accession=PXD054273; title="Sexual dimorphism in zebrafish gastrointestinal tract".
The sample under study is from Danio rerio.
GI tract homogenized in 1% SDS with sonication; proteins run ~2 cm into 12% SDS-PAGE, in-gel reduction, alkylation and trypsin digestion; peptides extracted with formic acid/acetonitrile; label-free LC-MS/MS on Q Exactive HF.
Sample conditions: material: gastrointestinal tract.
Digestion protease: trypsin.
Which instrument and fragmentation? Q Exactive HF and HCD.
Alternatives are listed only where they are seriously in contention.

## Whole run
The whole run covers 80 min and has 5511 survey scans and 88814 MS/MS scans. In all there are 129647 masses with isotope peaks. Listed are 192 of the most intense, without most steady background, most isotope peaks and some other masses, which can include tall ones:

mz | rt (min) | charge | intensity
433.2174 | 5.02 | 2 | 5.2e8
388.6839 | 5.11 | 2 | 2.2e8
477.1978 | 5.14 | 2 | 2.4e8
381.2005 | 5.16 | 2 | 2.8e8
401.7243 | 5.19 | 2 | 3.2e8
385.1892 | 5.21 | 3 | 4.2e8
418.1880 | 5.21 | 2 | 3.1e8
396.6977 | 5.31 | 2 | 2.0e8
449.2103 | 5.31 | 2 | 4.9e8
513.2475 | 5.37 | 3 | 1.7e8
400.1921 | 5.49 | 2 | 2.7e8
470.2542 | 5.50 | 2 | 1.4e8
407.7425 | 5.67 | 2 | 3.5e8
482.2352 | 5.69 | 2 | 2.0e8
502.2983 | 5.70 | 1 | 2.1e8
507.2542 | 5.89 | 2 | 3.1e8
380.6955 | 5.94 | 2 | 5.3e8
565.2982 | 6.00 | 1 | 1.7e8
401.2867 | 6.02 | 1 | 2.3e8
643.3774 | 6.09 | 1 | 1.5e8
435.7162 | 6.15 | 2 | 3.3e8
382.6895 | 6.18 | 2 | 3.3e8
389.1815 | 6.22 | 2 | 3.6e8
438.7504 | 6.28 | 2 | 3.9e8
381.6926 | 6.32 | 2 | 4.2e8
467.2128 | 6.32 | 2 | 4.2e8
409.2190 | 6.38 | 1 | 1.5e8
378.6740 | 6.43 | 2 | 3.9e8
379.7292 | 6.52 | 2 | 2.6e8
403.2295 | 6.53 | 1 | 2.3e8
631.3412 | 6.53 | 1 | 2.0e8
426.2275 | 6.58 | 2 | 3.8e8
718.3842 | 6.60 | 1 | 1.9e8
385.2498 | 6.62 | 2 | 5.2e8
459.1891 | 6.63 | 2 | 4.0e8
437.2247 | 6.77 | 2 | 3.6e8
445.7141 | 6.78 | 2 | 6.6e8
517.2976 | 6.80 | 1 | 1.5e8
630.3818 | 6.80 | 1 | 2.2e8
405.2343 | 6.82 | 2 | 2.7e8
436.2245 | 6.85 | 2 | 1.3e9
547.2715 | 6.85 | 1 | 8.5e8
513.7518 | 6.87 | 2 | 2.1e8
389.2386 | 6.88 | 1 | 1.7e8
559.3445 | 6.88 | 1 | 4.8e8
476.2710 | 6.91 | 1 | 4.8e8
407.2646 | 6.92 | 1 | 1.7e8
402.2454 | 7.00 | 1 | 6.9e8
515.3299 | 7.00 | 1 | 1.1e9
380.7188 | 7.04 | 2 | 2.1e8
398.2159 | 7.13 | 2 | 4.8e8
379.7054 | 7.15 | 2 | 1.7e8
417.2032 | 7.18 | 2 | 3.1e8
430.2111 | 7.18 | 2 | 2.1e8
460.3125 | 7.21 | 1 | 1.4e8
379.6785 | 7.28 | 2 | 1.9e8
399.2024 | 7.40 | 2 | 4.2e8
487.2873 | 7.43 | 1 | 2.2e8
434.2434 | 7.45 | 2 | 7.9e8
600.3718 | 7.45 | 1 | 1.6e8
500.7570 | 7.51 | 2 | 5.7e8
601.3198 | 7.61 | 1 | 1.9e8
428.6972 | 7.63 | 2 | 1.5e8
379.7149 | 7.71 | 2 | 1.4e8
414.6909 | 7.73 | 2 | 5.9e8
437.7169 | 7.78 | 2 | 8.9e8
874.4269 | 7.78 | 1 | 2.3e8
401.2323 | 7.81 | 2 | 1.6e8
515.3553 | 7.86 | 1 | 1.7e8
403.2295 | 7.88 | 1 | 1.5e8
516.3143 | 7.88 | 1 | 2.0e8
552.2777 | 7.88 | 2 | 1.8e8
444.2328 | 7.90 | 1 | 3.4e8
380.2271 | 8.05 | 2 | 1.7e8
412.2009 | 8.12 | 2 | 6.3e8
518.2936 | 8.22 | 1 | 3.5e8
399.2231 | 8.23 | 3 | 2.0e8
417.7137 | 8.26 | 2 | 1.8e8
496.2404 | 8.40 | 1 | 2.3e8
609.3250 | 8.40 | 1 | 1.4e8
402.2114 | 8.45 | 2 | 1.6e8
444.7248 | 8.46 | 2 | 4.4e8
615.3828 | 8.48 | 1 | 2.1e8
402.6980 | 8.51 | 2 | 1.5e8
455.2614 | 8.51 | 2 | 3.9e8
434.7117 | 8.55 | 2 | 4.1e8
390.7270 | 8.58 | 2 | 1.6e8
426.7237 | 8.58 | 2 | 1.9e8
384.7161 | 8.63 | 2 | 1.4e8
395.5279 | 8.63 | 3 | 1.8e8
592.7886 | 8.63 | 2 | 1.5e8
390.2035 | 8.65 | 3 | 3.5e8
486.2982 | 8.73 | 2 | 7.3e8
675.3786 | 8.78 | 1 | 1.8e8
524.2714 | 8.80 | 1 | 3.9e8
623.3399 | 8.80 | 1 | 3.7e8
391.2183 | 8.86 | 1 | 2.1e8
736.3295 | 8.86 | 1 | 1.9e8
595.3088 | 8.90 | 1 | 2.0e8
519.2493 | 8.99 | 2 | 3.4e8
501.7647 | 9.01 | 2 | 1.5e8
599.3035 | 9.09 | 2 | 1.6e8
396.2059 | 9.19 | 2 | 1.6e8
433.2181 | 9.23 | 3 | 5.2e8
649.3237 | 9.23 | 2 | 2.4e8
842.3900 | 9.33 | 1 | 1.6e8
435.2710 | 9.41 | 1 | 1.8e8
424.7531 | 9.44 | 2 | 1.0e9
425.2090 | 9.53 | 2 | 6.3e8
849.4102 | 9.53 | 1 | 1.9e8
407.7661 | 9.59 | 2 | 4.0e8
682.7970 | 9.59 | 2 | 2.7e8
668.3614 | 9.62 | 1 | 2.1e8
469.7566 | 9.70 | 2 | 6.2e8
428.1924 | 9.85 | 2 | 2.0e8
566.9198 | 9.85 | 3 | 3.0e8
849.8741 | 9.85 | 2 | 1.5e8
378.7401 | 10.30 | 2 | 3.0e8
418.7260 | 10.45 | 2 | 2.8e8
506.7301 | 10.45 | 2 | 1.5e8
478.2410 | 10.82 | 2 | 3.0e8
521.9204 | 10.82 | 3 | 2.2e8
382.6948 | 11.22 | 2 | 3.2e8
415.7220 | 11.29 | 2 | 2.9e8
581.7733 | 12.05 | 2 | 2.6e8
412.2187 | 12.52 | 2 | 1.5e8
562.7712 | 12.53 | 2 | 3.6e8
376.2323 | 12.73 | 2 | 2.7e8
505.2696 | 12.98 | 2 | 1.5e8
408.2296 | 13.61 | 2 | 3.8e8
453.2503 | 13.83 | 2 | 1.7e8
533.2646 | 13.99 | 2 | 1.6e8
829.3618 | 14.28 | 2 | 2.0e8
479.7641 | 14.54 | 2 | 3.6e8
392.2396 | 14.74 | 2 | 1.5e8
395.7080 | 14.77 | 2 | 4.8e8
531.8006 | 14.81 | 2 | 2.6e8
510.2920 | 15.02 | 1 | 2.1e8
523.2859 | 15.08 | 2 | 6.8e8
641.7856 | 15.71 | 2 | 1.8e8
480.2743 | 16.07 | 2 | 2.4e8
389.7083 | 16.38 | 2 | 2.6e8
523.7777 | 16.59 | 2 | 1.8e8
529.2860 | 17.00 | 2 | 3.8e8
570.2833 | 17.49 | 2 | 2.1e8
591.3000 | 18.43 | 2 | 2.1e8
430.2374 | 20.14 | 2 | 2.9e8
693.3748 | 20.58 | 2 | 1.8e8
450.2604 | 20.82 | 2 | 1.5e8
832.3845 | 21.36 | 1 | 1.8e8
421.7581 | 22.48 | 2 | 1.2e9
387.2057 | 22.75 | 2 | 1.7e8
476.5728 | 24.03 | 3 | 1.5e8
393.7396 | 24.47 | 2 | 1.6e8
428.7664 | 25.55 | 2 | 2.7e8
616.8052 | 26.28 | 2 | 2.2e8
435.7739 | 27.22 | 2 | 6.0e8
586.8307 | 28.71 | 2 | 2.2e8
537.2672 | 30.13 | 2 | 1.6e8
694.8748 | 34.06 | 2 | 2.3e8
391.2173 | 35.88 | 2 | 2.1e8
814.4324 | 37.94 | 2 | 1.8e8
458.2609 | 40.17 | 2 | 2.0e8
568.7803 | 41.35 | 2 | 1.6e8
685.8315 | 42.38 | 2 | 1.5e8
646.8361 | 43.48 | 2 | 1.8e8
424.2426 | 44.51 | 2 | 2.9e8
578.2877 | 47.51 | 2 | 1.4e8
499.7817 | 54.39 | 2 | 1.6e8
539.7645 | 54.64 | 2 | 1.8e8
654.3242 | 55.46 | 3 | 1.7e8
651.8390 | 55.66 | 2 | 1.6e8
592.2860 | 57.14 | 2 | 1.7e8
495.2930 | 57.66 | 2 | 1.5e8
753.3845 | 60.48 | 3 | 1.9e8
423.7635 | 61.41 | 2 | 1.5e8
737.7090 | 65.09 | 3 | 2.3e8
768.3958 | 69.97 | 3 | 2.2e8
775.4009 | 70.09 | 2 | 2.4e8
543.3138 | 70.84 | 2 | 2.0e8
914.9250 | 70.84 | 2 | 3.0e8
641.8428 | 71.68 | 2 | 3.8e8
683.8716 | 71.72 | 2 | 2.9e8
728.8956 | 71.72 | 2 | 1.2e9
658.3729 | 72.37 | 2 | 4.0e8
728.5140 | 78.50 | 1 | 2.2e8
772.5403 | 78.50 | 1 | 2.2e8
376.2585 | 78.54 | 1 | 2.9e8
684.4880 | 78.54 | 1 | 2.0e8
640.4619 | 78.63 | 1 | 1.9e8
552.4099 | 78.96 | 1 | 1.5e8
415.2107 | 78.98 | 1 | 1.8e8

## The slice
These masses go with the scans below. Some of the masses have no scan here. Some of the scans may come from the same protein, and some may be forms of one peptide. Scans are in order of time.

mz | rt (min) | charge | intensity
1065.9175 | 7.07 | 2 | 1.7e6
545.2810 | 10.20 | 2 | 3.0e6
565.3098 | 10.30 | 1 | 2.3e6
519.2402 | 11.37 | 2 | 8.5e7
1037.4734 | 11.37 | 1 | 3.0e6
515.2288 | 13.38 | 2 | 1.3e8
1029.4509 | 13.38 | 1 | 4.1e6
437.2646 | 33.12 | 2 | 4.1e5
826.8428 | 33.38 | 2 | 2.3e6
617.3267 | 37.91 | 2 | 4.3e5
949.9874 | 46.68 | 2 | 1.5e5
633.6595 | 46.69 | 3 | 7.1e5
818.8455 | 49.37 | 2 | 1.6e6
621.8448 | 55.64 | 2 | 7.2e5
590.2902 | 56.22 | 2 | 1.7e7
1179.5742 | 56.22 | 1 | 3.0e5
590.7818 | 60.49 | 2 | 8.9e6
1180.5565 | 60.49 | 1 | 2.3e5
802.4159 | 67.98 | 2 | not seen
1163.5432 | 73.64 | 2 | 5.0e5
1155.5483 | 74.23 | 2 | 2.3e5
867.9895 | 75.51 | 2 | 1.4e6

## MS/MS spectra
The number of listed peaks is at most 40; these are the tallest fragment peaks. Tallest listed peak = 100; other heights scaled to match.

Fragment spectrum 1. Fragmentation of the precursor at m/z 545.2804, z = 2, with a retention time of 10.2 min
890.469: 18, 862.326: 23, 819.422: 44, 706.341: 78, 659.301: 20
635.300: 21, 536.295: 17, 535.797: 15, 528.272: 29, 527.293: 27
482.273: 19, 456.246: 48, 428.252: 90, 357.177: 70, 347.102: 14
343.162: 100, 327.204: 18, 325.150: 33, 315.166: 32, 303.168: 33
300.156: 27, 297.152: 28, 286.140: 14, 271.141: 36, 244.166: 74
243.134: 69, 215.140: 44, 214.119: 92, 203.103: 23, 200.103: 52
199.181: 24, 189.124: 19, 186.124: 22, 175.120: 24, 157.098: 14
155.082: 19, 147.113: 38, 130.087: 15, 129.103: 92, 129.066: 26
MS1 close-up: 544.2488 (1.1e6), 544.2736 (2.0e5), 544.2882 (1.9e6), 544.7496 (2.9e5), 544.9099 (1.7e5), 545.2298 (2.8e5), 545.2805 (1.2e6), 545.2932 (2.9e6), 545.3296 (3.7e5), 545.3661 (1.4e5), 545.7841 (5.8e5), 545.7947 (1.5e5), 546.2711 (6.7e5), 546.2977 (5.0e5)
Leading candidate: GAAAIANTASDK 0.99
Source protein: Exportin-2 (cse1l, Q7SZC2)
Identified fragments: 147.113 (y1); 635.300 (y6); 706.341 (y7); 819.422 (y8); 129.066 (b2); 200.103 (b3); 271.141 (b4); 129.103 (y1-H2O); 130.087 (y1-NH3); 214.119 (internal-AAA); 327.204 (internal-AAAI)

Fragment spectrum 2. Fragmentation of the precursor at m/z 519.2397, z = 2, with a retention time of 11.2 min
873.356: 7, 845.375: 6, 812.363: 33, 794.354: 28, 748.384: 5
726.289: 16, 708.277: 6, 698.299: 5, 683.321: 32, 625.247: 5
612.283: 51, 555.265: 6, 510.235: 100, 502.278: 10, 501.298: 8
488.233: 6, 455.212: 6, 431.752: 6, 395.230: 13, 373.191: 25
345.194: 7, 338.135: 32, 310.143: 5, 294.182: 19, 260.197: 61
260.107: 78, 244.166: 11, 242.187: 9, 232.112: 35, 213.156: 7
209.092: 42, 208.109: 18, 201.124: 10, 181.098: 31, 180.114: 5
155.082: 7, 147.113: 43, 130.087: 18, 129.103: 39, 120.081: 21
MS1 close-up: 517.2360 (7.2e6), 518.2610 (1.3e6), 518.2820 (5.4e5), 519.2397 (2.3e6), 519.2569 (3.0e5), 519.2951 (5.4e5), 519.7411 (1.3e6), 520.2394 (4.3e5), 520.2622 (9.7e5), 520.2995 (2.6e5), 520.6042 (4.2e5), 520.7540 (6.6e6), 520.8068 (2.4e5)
Leading candidate: QPEAGC[Carbamidomethyl]TFK 0.99
Source protein: Regucalcin (rgn, Q6TLF6)
Identified fragments: 147.113 (y1); 294.182 (y2); 395.230 (y3); 555.265 (y4); 612.283 (y5); 683.321 (y6); 812.363 (y7); 455.212 (y8 2+); 129.103 (y1-H2O); 130.087 (y1-NH3); 794.354 (y7-H2O); 208.109 (b2-H2O); 209.092 (b2-NH3); 338.135 (b3-NH3); 625.247 (b6-H2O); 726.289 (b7-H2O); 873.356 (b8-H2O); 510.235 (parent-H2O 2+); 120.081 (Imm-F)

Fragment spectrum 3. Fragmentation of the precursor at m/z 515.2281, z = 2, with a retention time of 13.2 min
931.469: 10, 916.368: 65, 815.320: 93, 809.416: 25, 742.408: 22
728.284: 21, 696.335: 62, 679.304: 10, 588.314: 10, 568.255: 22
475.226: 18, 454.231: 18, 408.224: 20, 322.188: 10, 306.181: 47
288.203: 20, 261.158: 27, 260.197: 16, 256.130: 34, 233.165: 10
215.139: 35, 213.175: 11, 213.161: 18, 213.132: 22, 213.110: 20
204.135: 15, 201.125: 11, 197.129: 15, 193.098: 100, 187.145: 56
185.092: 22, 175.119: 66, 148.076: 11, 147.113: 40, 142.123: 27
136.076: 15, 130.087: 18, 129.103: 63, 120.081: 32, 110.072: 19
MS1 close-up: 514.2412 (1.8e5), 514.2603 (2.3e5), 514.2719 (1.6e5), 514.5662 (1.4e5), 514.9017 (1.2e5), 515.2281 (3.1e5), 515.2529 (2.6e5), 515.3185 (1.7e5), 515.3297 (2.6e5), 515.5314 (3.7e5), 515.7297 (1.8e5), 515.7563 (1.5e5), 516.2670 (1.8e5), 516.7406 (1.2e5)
Leading candidate: ITSC[Carbamidomethyl]C[Carbamidomethyl]FGGK 0.99
Source protein: Regucalcin (rgn, Q6TLF6)
Identified fragments: 147.113 (y1); 204.135 (y2); 261.158 (y3); 408.224 (y4); 568.255 (y5); 728.284 (y6); 815.320 (y7); 916.368 (y8); 215.139 (b2); 129.103 (y1-H2O); 130.087 (y1-NH3); 197.129 (b2-H2O); 187.145 (a2); 120.081 (Imm-F)

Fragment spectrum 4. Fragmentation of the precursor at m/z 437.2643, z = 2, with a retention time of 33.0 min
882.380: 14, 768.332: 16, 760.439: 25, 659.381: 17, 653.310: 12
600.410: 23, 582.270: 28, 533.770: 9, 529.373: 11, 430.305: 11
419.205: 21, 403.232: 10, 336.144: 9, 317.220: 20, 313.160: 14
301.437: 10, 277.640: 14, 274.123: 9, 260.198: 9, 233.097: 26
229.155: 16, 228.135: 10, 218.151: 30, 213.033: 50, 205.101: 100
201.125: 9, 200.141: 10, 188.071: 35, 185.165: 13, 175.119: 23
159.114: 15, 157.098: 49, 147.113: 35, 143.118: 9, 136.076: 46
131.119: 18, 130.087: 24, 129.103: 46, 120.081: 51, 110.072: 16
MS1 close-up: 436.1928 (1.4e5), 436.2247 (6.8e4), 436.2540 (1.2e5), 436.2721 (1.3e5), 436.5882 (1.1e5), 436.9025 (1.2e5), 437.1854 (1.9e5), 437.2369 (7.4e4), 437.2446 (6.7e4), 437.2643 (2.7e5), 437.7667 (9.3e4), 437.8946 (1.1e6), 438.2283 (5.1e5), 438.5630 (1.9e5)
Leading candidate: IC[Carbamidomethyl]AVGIIK 0.99
Source protein: Exportin-2 (cse1l, Q7SZC2)
Identified fragments: 147.113 (y1); 260.198 (y2); 430.305 (y4); 529.373 (y5); 600.410 (y6); 760.439 (y7); 274.123 (b2); 129.103 (y1-H2O); 130.087 (y1-NH3)
Likely interfering peptide: FRDYADNLVAK [z=3] - 218.151 (y2); 317.220 (y3); 419.205 (b3); 582.270 (b4); 653.310 (b5); 768.332 (b6); 882.380 (b7)

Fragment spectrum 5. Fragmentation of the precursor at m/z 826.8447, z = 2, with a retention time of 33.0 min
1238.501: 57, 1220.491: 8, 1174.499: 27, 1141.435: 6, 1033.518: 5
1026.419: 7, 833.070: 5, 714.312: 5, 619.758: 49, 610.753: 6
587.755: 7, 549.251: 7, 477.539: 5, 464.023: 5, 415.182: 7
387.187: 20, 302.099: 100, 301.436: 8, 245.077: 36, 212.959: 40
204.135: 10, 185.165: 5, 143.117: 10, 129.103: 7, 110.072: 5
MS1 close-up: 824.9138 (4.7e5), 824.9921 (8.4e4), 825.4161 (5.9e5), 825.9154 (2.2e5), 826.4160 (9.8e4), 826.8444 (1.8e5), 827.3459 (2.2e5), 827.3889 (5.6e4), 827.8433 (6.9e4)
Leading candidate: DEGIPDGM[Oxidation]C[Carbamidomethyl]IDTEGK 0.99
Source protein: Regucalcin (rgn, Q6TLF6)
Identified fragments: 204.135 (y2); 549.251 (y5); 1026.419 (y9); 1238.501 (y11); 619.758 (y11 2+); 245.077 (b2); 302.099 (b3); 415.182 (b4); 129.103 (y1-H2O); 1174.499 (y11-CH4SO); 1220.491 (y11-H2O); 587.755 (y11-CH4SO 2+); 610.753 (y11-H2O 2+); 387.187 (a4)

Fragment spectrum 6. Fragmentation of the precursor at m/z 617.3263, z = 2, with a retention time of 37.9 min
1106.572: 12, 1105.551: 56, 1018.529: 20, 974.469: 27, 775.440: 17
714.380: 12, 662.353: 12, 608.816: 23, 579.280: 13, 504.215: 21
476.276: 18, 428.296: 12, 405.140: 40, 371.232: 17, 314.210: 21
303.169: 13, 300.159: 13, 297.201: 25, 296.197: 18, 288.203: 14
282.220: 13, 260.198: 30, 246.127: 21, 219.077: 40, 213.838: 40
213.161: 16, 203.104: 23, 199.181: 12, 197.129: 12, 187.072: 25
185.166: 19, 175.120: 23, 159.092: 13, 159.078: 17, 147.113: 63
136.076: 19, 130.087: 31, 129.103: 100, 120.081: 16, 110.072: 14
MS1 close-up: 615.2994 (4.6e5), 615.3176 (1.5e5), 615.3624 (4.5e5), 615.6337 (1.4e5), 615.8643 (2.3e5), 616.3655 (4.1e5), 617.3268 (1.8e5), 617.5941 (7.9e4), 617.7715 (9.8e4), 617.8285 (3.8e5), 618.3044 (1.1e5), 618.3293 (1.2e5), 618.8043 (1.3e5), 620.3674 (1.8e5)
Leading candidate: KSNELWSEIK 0.99
Source protein: Exportin-2 (cse1l, Q7SZC2)
Identified fragments: 147.113 (y1); 260.198 (y2); 476.276 (y4); 662.353 (y5); 775.440 (y6); 1018.529 (y8); 1105.551 (y9); 974.469 (b8); 129.103 (y1-H2O); 130.087 (y1-NH3); 371.232 (y3-H2O); 608.816 (parent-NH3 2+); 159.092 (Imm-W)

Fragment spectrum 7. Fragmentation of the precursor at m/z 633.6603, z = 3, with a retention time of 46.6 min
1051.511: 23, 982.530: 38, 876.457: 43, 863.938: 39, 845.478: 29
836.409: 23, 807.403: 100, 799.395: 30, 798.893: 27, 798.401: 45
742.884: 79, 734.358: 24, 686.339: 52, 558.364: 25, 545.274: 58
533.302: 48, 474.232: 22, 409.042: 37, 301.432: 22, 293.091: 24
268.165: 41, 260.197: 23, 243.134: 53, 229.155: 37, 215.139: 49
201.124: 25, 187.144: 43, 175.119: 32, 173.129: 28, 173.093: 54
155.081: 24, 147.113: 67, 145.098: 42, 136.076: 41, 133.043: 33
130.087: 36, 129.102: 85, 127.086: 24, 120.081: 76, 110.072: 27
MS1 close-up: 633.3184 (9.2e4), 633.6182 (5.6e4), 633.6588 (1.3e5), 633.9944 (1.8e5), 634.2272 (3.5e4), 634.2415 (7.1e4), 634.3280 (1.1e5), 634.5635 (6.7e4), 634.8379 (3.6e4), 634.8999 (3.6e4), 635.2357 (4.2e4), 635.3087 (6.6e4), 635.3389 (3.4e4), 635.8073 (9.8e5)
Leading candidate: ATIELC[Carbamidomethyl]QTHATDINALK 0.99
Source protein: Exportin-2 (cse1l, Q7SZC2)
Identified fragments: 147.113 (y1); 260.197 (y2); 558.364 (y5); 845.478 (y8); 982.530 (y9); 686.339 (y12 2+); 742.884 (y13 2+); 807.403 (y14 2+); 863.938 (y15 2+); 173.093 (b2); 129.102 (y1-H2O); 130.087 (y1-NH3); 734.358 (y13-NH3 2+); 798.401 (y14-H2O 2+); 798.893 (y14-NH3 2+); 155.081 (b2-H2O); 268.165 (b3-H2O); 145.098 (a2); 187.144 (internal-TI-CO); 215.139 (internal-TI); 243.134 (internal-IE); 110.072 (Imm-H); 133.043 (Imm-C(cam)); 799.395 (y14-NH3 2+ isotope)

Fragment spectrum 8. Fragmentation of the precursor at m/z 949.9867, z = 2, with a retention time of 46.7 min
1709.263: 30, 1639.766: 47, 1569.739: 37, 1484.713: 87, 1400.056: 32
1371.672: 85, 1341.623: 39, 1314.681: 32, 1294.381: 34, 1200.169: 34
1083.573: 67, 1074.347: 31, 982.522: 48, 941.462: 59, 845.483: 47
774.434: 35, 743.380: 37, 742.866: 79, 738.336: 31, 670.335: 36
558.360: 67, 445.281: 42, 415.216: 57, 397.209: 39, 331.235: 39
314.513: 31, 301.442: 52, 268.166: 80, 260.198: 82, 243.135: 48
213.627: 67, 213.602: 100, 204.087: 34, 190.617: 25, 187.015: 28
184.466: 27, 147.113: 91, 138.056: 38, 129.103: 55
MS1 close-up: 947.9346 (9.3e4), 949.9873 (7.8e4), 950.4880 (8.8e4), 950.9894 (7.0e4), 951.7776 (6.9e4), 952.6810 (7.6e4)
Same neutral mass as scan 7, in a different charge state and at about the same time. Recurring here: scan 7's y1, y2, y5, y8, y9 and y13 2+.
Leading candidate: ATIELC[Carbamidomethyl]QTHATDINALK 0.99
Source protein: Exportin-2 (cse1l, Q7SZC2)
Identified fragments: 147.113 (y1); 260.198 (y2); 331.235 (y3); 445.281 (y4); 558.360 (y5); 774.434 (y7); 845.483 (y8); 982.522 (y9); 1083.573 (y10); 1371.672 (y12); 742.866 (y13 2+); 415.216 (b4); 1341.623 (b12); 1639.766 (b15); 129.103 (y1-H2O); 268.166 (b3-H2O); 397.209 (b4-H2O); 670.335 (b6-H2O); 941.462 (parent-NH3 2+); 243.135 (internal-IE)

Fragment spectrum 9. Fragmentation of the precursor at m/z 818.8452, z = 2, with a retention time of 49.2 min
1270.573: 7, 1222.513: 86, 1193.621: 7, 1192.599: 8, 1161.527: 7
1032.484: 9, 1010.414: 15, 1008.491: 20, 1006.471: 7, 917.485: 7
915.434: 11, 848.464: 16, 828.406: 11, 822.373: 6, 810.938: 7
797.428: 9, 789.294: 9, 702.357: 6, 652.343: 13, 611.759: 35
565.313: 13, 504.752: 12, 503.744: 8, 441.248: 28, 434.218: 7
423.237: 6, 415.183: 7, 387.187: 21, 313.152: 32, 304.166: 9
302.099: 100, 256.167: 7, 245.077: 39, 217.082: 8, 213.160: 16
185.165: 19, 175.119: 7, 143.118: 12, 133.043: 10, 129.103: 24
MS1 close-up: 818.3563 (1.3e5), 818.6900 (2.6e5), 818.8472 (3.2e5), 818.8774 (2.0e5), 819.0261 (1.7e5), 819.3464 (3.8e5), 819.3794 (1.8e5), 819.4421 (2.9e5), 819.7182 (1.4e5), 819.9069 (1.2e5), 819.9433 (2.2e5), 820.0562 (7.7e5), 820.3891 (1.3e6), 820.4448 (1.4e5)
Relative to scan 5, this peptide measures about 16.00 Da lighter. Recurring here: scan 5's b2, b3 and b4. Moved by the same mass, divided by the ion's charge: that scan's y11 to 1222.513, y11 2+ to 611.759.
Leading candidate: DEGIPDGMC[Carbamidomethyl]IDTEGK 0.90
Source protein: Regucalcin (rgn, Q6TLF6)
Identified fragments: 822.373 (y7); 1222.513 (y11); 611.759 (y11 2+); 245.077 (b2); 302.099 (b3); 415.183 (b4); 129.103 (y1-H2O); 217.082 (a2); 387.187 (a4); 133.043 (Imm-C(cam))

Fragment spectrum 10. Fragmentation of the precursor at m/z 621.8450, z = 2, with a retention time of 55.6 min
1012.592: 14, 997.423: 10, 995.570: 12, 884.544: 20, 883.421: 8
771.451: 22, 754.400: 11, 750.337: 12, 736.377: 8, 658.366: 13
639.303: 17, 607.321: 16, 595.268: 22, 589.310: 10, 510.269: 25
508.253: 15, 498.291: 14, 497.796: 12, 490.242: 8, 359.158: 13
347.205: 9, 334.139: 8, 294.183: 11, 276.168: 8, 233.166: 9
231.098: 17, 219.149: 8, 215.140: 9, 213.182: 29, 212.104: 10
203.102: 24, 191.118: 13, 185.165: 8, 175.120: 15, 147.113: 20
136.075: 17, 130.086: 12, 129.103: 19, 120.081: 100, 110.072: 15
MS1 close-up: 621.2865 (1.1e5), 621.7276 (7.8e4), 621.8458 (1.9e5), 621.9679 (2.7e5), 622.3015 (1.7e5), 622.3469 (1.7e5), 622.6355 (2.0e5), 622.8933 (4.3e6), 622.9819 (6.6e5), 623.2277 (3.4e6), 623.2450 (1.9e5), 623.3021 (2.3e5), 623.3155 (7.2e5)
Leading candidate: TEQLLNHLFK 0.99
Source protein: Exportin-2 (cse1l, Q7SZC2)
Identified fragments: 147.113 (y1); 294.183 (y2); 658.366 (y5); 771.451 (y6); 884.544 (y7); 1012.592 (y8); 231.098 (b2); 359.158 (b3); 129.103 (y1-H2O); 130.086 (y1-NH3); 995.570 (y8-NH3); 498.291 (y8-NH3 2+); 203.102 (a2); 110.072 (Imm-H); 120.081 (Imm-F)

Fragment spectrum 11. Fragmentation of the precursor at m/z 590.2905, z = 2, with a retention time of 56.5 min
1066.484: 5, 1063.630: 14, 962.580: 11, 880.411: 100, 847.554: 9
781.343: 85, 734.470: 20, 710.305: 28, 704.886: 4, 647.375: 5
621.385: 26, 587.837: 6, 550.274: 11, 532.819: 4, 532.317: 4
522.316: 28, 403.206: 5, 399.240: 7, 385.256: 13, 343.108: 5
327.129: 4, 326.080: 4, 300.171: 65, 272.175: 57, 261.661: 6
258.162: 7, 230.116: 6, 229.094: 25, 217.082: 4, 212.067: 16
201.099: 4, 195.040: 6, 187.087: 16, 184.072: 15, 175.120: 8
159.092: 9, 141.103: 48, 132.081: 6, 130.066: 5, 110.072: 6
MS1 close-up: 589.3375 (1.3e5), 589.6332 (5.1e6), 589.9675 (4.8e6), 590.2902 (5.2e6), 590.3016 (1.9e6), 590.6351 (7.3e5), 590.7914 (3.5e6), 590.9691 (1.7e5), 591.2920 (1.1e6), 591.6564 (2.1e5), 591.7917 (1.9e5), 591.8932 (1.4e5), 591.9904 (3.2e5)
Leading candidate: LWVAC[Carbamidomethyl]FNGGR 0.99
Source protein: Regucalcin (rgn, Q6TLF6)
Identified fragments: 175.120 (y1); 403.206 (y4); 550.274 (y5); 710.305 (y6); 781.343 (y7); 880.411 (y8); 1066.484 (y9); 300.171 (b2); 399.240 (b3); 272.175 (a2); 159.092 (Imm-W)
Likely interfering peptide: NNMDTQTDIIVHLPR [z=3] - 229.094 (b2); 385.256 (y3); 522.316 (y4); 621.385 (y5); 734.470 (y6); 847.554 (y7); 962.580 (y8); 1063.630 (y9)

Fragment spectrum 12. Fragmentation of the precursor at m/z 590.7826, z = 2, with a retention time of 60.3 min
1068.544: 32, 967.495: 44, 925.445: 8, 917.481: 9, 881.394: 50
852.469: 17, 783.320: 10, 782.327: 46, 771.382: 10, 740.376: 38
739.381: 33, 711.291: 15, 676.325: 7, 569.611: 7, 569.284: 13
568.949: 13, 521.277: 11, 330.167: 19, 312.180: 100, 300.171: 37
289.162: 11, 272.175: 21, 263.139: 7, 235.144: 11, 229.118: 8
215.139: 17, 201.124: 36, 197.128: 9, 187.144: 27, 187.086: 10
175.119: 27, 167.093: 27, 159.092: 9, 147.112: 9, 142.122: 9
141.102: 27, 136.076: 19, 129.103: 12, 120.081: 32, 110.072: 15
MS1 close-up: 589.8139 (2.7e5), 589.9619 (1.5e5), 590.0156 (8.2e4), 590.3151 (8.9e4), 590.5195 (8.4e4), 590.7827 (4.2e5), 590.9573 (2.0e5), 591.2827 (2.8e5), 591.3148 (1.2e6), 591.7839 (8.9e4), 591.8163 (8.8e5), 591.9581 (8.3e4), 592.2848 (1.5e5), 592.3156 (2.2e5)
Against scan 11, this peptide measures about 0.98 Da heavier. Recurring here: scan 11's b2 and y1. Shifted by that mass: that scan's y6 to 711.291, y7 to 782.327, y8 to 881.394.
Leading candidate: LWVAC[Carbamidomethyl]FN[Deamidated]GGR 0.95
Source protein: Regucalcin (rgn, Q6TLF6)
Identified fragments: 175.119 (y1); 289.162 (y3); 711.291 (y6); 782.327 (y7); 881.394 (y8); 300.171 (b2); 272.175 (a2); 120.081 (Imm-F); 159.092 (Imm-W)

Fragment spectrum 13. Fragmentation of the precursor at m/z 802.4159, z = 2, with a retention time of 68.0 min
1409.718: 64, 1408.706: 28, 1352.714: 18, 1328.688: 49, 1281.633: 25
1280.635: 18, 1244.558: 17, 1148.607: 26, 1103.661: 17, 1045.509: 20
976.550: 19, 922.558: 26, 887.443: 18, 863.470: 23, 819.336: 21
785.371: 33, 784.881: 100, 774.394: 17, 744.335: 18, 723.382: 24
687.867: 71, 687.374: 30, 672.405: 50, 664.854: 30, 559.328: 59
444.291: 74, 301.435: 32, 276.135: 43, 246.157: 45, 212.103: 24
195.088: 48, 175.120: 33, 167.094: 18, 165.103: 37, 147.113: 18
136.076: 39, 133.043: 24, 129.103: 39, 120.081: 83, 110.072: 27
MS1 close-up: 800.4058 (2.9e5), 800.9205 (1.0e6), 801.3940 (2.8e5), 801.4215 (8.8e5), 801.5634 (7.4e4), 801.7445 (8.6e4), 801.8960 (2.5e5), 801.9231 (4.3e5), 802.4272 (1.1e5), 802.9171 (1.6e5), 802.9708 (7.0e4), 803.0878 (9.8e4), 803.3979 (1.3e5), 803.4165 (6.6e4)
Leading candidate: FQSGDFHIIN[Deamidated]GVLR 0.98
Source protein: Exportin-2 (cse1l, Q7SZC2)
Identified fragments: 175.120 (y1); 444.291 (y4); 559.328 (y5); 672.405 (y6); 922.558 (y8); 1328.688 (y12); 664.854 (y12 2+); 276.135 (b2); 819.336 (b7); 1045.509 (b9); 110.072 (Imm-H); 120.081 (Imm-F)

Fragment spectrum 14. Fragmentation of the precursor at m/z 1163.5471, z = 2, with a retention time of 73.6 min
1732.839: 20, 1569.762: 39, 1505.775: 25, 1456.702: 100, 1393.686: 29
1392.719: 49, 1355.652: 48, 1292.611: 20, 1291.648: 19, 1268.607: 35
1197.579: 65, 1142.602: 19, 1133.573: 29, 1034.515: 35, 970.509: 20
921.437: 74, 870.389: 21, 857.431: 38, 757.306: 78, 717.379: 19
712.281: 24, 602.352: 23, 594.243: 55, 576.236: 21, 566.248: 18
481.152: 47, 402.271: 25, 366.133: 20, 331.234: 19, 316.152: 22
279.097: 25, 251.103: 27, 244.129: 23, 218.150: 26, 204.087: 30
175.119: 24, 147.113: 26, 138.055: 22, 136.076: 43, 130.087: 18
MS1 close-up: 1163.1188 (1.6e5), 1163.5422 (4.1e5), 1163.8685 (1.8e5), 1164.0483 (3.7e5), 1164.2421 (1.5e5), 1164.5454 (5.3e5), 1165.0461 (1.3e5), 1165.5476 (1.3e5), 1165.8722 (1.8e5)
Leading candidate: DYSDLYITSAYIGM[Oxidation]DAEALAK 0.99
Source protein: Regucalcin (rgn, Q6TLF6)
Identified fragments: 147.113 (y1); 218.150 (y2); 331.234 (y3); 402.271 (y4); 602.352 (y6); 717.379 (y7); 921.437 (y9); 1034.515 (y10); 1197.579 (y11); 1268.607 (y12); 1355.652 (y13); 1456.702 (y14); 1732.839 (y16); 279.097 (b2); 366.133 (b3); 481.152 (b4); 594.243 (b5); 757.306 (b6); 870.389 (b7); 130.087 (y1-NH3); 857.431 (y9-CH4SO); 1291.648 (y13-CH4SO); 576.236 (b5-H2O); 251.103 (a2); 566.248 (a5); 316.152 (internal-SDL); 136.076 (Imm-Y)

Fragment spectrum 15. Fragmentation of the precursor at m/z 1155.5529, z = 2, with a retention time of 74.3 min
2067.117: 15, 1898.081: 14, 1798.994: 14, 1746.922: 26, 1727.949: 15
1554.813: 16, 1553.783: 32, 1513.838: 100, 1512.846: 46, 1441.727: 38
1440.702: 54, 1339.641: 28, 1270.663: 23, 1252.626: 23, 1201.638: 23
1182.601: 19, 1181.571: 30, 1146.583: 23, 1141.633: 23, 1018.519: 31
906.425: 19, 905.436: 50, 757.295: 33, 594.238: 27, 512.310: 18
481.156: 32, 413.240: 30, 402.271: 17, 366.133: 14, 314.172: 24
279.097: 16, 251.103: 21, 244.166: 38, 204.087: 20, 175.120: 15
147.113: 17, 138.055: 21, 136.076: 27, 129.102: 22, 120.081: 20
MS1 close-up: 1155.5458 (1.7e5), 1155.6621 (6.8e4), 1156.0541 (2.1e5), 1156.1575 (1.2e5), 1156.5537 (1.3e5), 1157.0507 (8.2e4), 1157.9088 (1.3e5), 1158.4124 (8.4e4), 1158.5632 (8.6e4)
Against scan 14, this peptide measures about 15.99 Da lighter. The peaks in common include scan 14's b2, b3, b4, b5, b6, y1 and y4. Shifted by that mass: that scan's y9 to 905.436, y10 to 1018.519, y11 to 1181.571, y12 to 1252.626, y13 to 1339.641.
Leading candidate: DYSDLYITSAYIGMDAEALAK 0.90
Source protein: Regucalcin (rgn, Q6TLF6)
Identified fragments: 147.113 (y1); 402.271 (y4); 905.436 (y9); 1018.519 (y10); 1181.571 (y11); 1252.626 (y12); 1339.641 (y13); 1440.702 (y14); 1553.783 (y15); 279.097 (b2); 366.133 (b3); 481.156 (b4); 594.238 (b5); 757.295 (b6); 129.102 (y1-H2O); 251.103 (a2); 314.172 (internal-EAL); 136.076 (Imm-Y)

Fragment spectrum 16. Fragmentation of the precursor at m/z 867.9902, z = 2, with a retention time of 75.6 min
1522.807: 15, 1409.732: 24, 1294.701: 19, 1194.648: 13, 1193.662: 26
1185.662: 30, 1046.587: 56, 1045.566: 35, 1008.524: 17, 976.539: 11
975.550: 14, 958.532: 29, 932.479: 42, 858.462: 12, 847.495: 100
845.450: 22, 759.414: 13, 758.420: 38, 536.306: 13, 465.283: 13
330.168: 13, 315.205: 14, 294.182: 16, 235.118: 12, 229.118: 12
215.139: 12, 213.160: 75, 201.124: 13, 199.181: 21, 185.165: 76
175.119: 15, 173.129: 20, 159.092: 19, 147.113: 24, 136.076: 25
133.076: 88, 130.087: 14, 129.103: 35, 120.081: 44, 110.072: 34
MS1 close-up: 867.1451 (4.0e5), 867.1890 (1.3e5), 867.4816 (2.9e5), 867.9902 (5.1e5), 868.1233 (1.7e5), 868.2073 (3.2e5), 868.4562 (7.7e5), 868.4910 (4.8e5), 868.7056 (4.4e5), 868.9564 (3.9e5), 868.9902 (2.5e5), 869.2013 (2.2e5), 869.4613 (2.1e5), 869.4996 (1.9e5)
Leading candidate: LVLDTFAQPLTELFK 0.99
Source protein: Exportin-2 (cse1l, Q7SZC2)
Identified fragments: 147.113 (y1); 294.182 (y2); 536.306 (y4); 847.495 (y7); 975.550 (y8); 1046.587 (y9); 1193.662 (y10); 1294.701 (y11); 1409.732 (y12); 1522.807 (y13); 213.160 (b2); 129.103 (y1-H2O); 130.087 (y1-NH3); 958.532 (y8-NH3); 185.165 (a2); 201.124 (internal-LD-CO); 215.139 (internal-LT); 229.118 (internal-LD); 330.168 (internal-LDT); 120.081 (Imm-F)

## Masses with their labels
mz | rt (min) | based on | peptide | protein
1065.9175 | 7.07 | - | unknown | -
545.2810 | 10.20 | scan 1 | GAAAIANTASDK | cse1l
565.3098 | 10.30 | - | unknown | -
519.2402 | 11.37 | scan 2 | QPEAGC[Carbamidomethyl]TFK | rgn
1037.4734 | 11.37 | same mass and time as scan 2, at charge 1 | QPEAGC[Carbamidomethyl]TFK | rgn
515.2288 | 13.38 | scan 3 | ITSC[Carbamidomethyl]C[Carbamidomethyl]FGGK | rgn
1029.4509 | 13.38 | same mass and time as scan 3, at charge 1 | ITSC[Carbamidomethyl]C[Carbamidomethyl]FGGK | rgn
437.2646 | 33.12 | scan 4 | IC[Carbamidomethyl]AVGIIK | cse1l
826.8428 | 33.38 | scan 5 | DEGIPDGM[Oxidation]C[Carbamidomethyl]IDTEGK | rgn
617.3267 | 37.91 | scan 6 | KSNELWSEIK | cse1l
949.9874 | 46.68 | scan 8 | ATIELC[Carbamidomethyl]QTHATDINALK | cse1l
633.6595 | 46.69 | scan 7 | ATIELC[Carbamidomethyl]QTHATDINALK | cse1l
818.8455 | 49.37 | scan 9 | DEGIPDGMC[Carbamidomethyl]IDTEGK | rgn
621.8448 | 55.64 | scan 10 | TEQLLNHLFK | cse1l
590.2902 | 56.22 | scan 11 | LWVAC[Carbamidomethyl]FNGGR | rgn
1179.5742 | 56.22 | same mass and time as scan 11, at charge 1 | LWVAC[Carbamidomethyl]FNGGR | rgn
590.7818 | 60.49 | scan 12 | LWVAC[Carbamidomethyl]FN[Deamidated]GGR | rgn
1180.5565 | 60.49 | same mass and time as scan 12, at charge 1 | LWVAC[Carbamidomethyl]FN[Deamidated]GGR | rgn
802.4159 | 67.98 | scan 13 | FQSGDFHIIN[Deamidated]GVLR | cse1l
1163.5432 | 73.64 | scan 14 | DYSDLYITSAYIGM[Oxidation]DAEALAK | rgn
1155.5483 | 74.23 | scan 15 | DYSDLYITSAYIGMDAEALAK | rgn
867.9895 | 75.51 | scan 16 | LVLDTFAQPLTELFK | cse1l

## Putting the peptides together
- Scans 1, 4, 6, 7, 8, 10, 13 and 16: 7 peptides of Exportin-2 (cse1l, Q7SZC2). These scans cover residues 138-151, 165-206, 550-559, 715-726 and 841-848 of its 971 residues.
- Scans 2, 3, 5, 9, 11, 12, 14 and 15: 5 peptides of Regucalcin (rgn, Q6TLF6). These scans cover residues 195-219 and 241-279 of its 295 residues.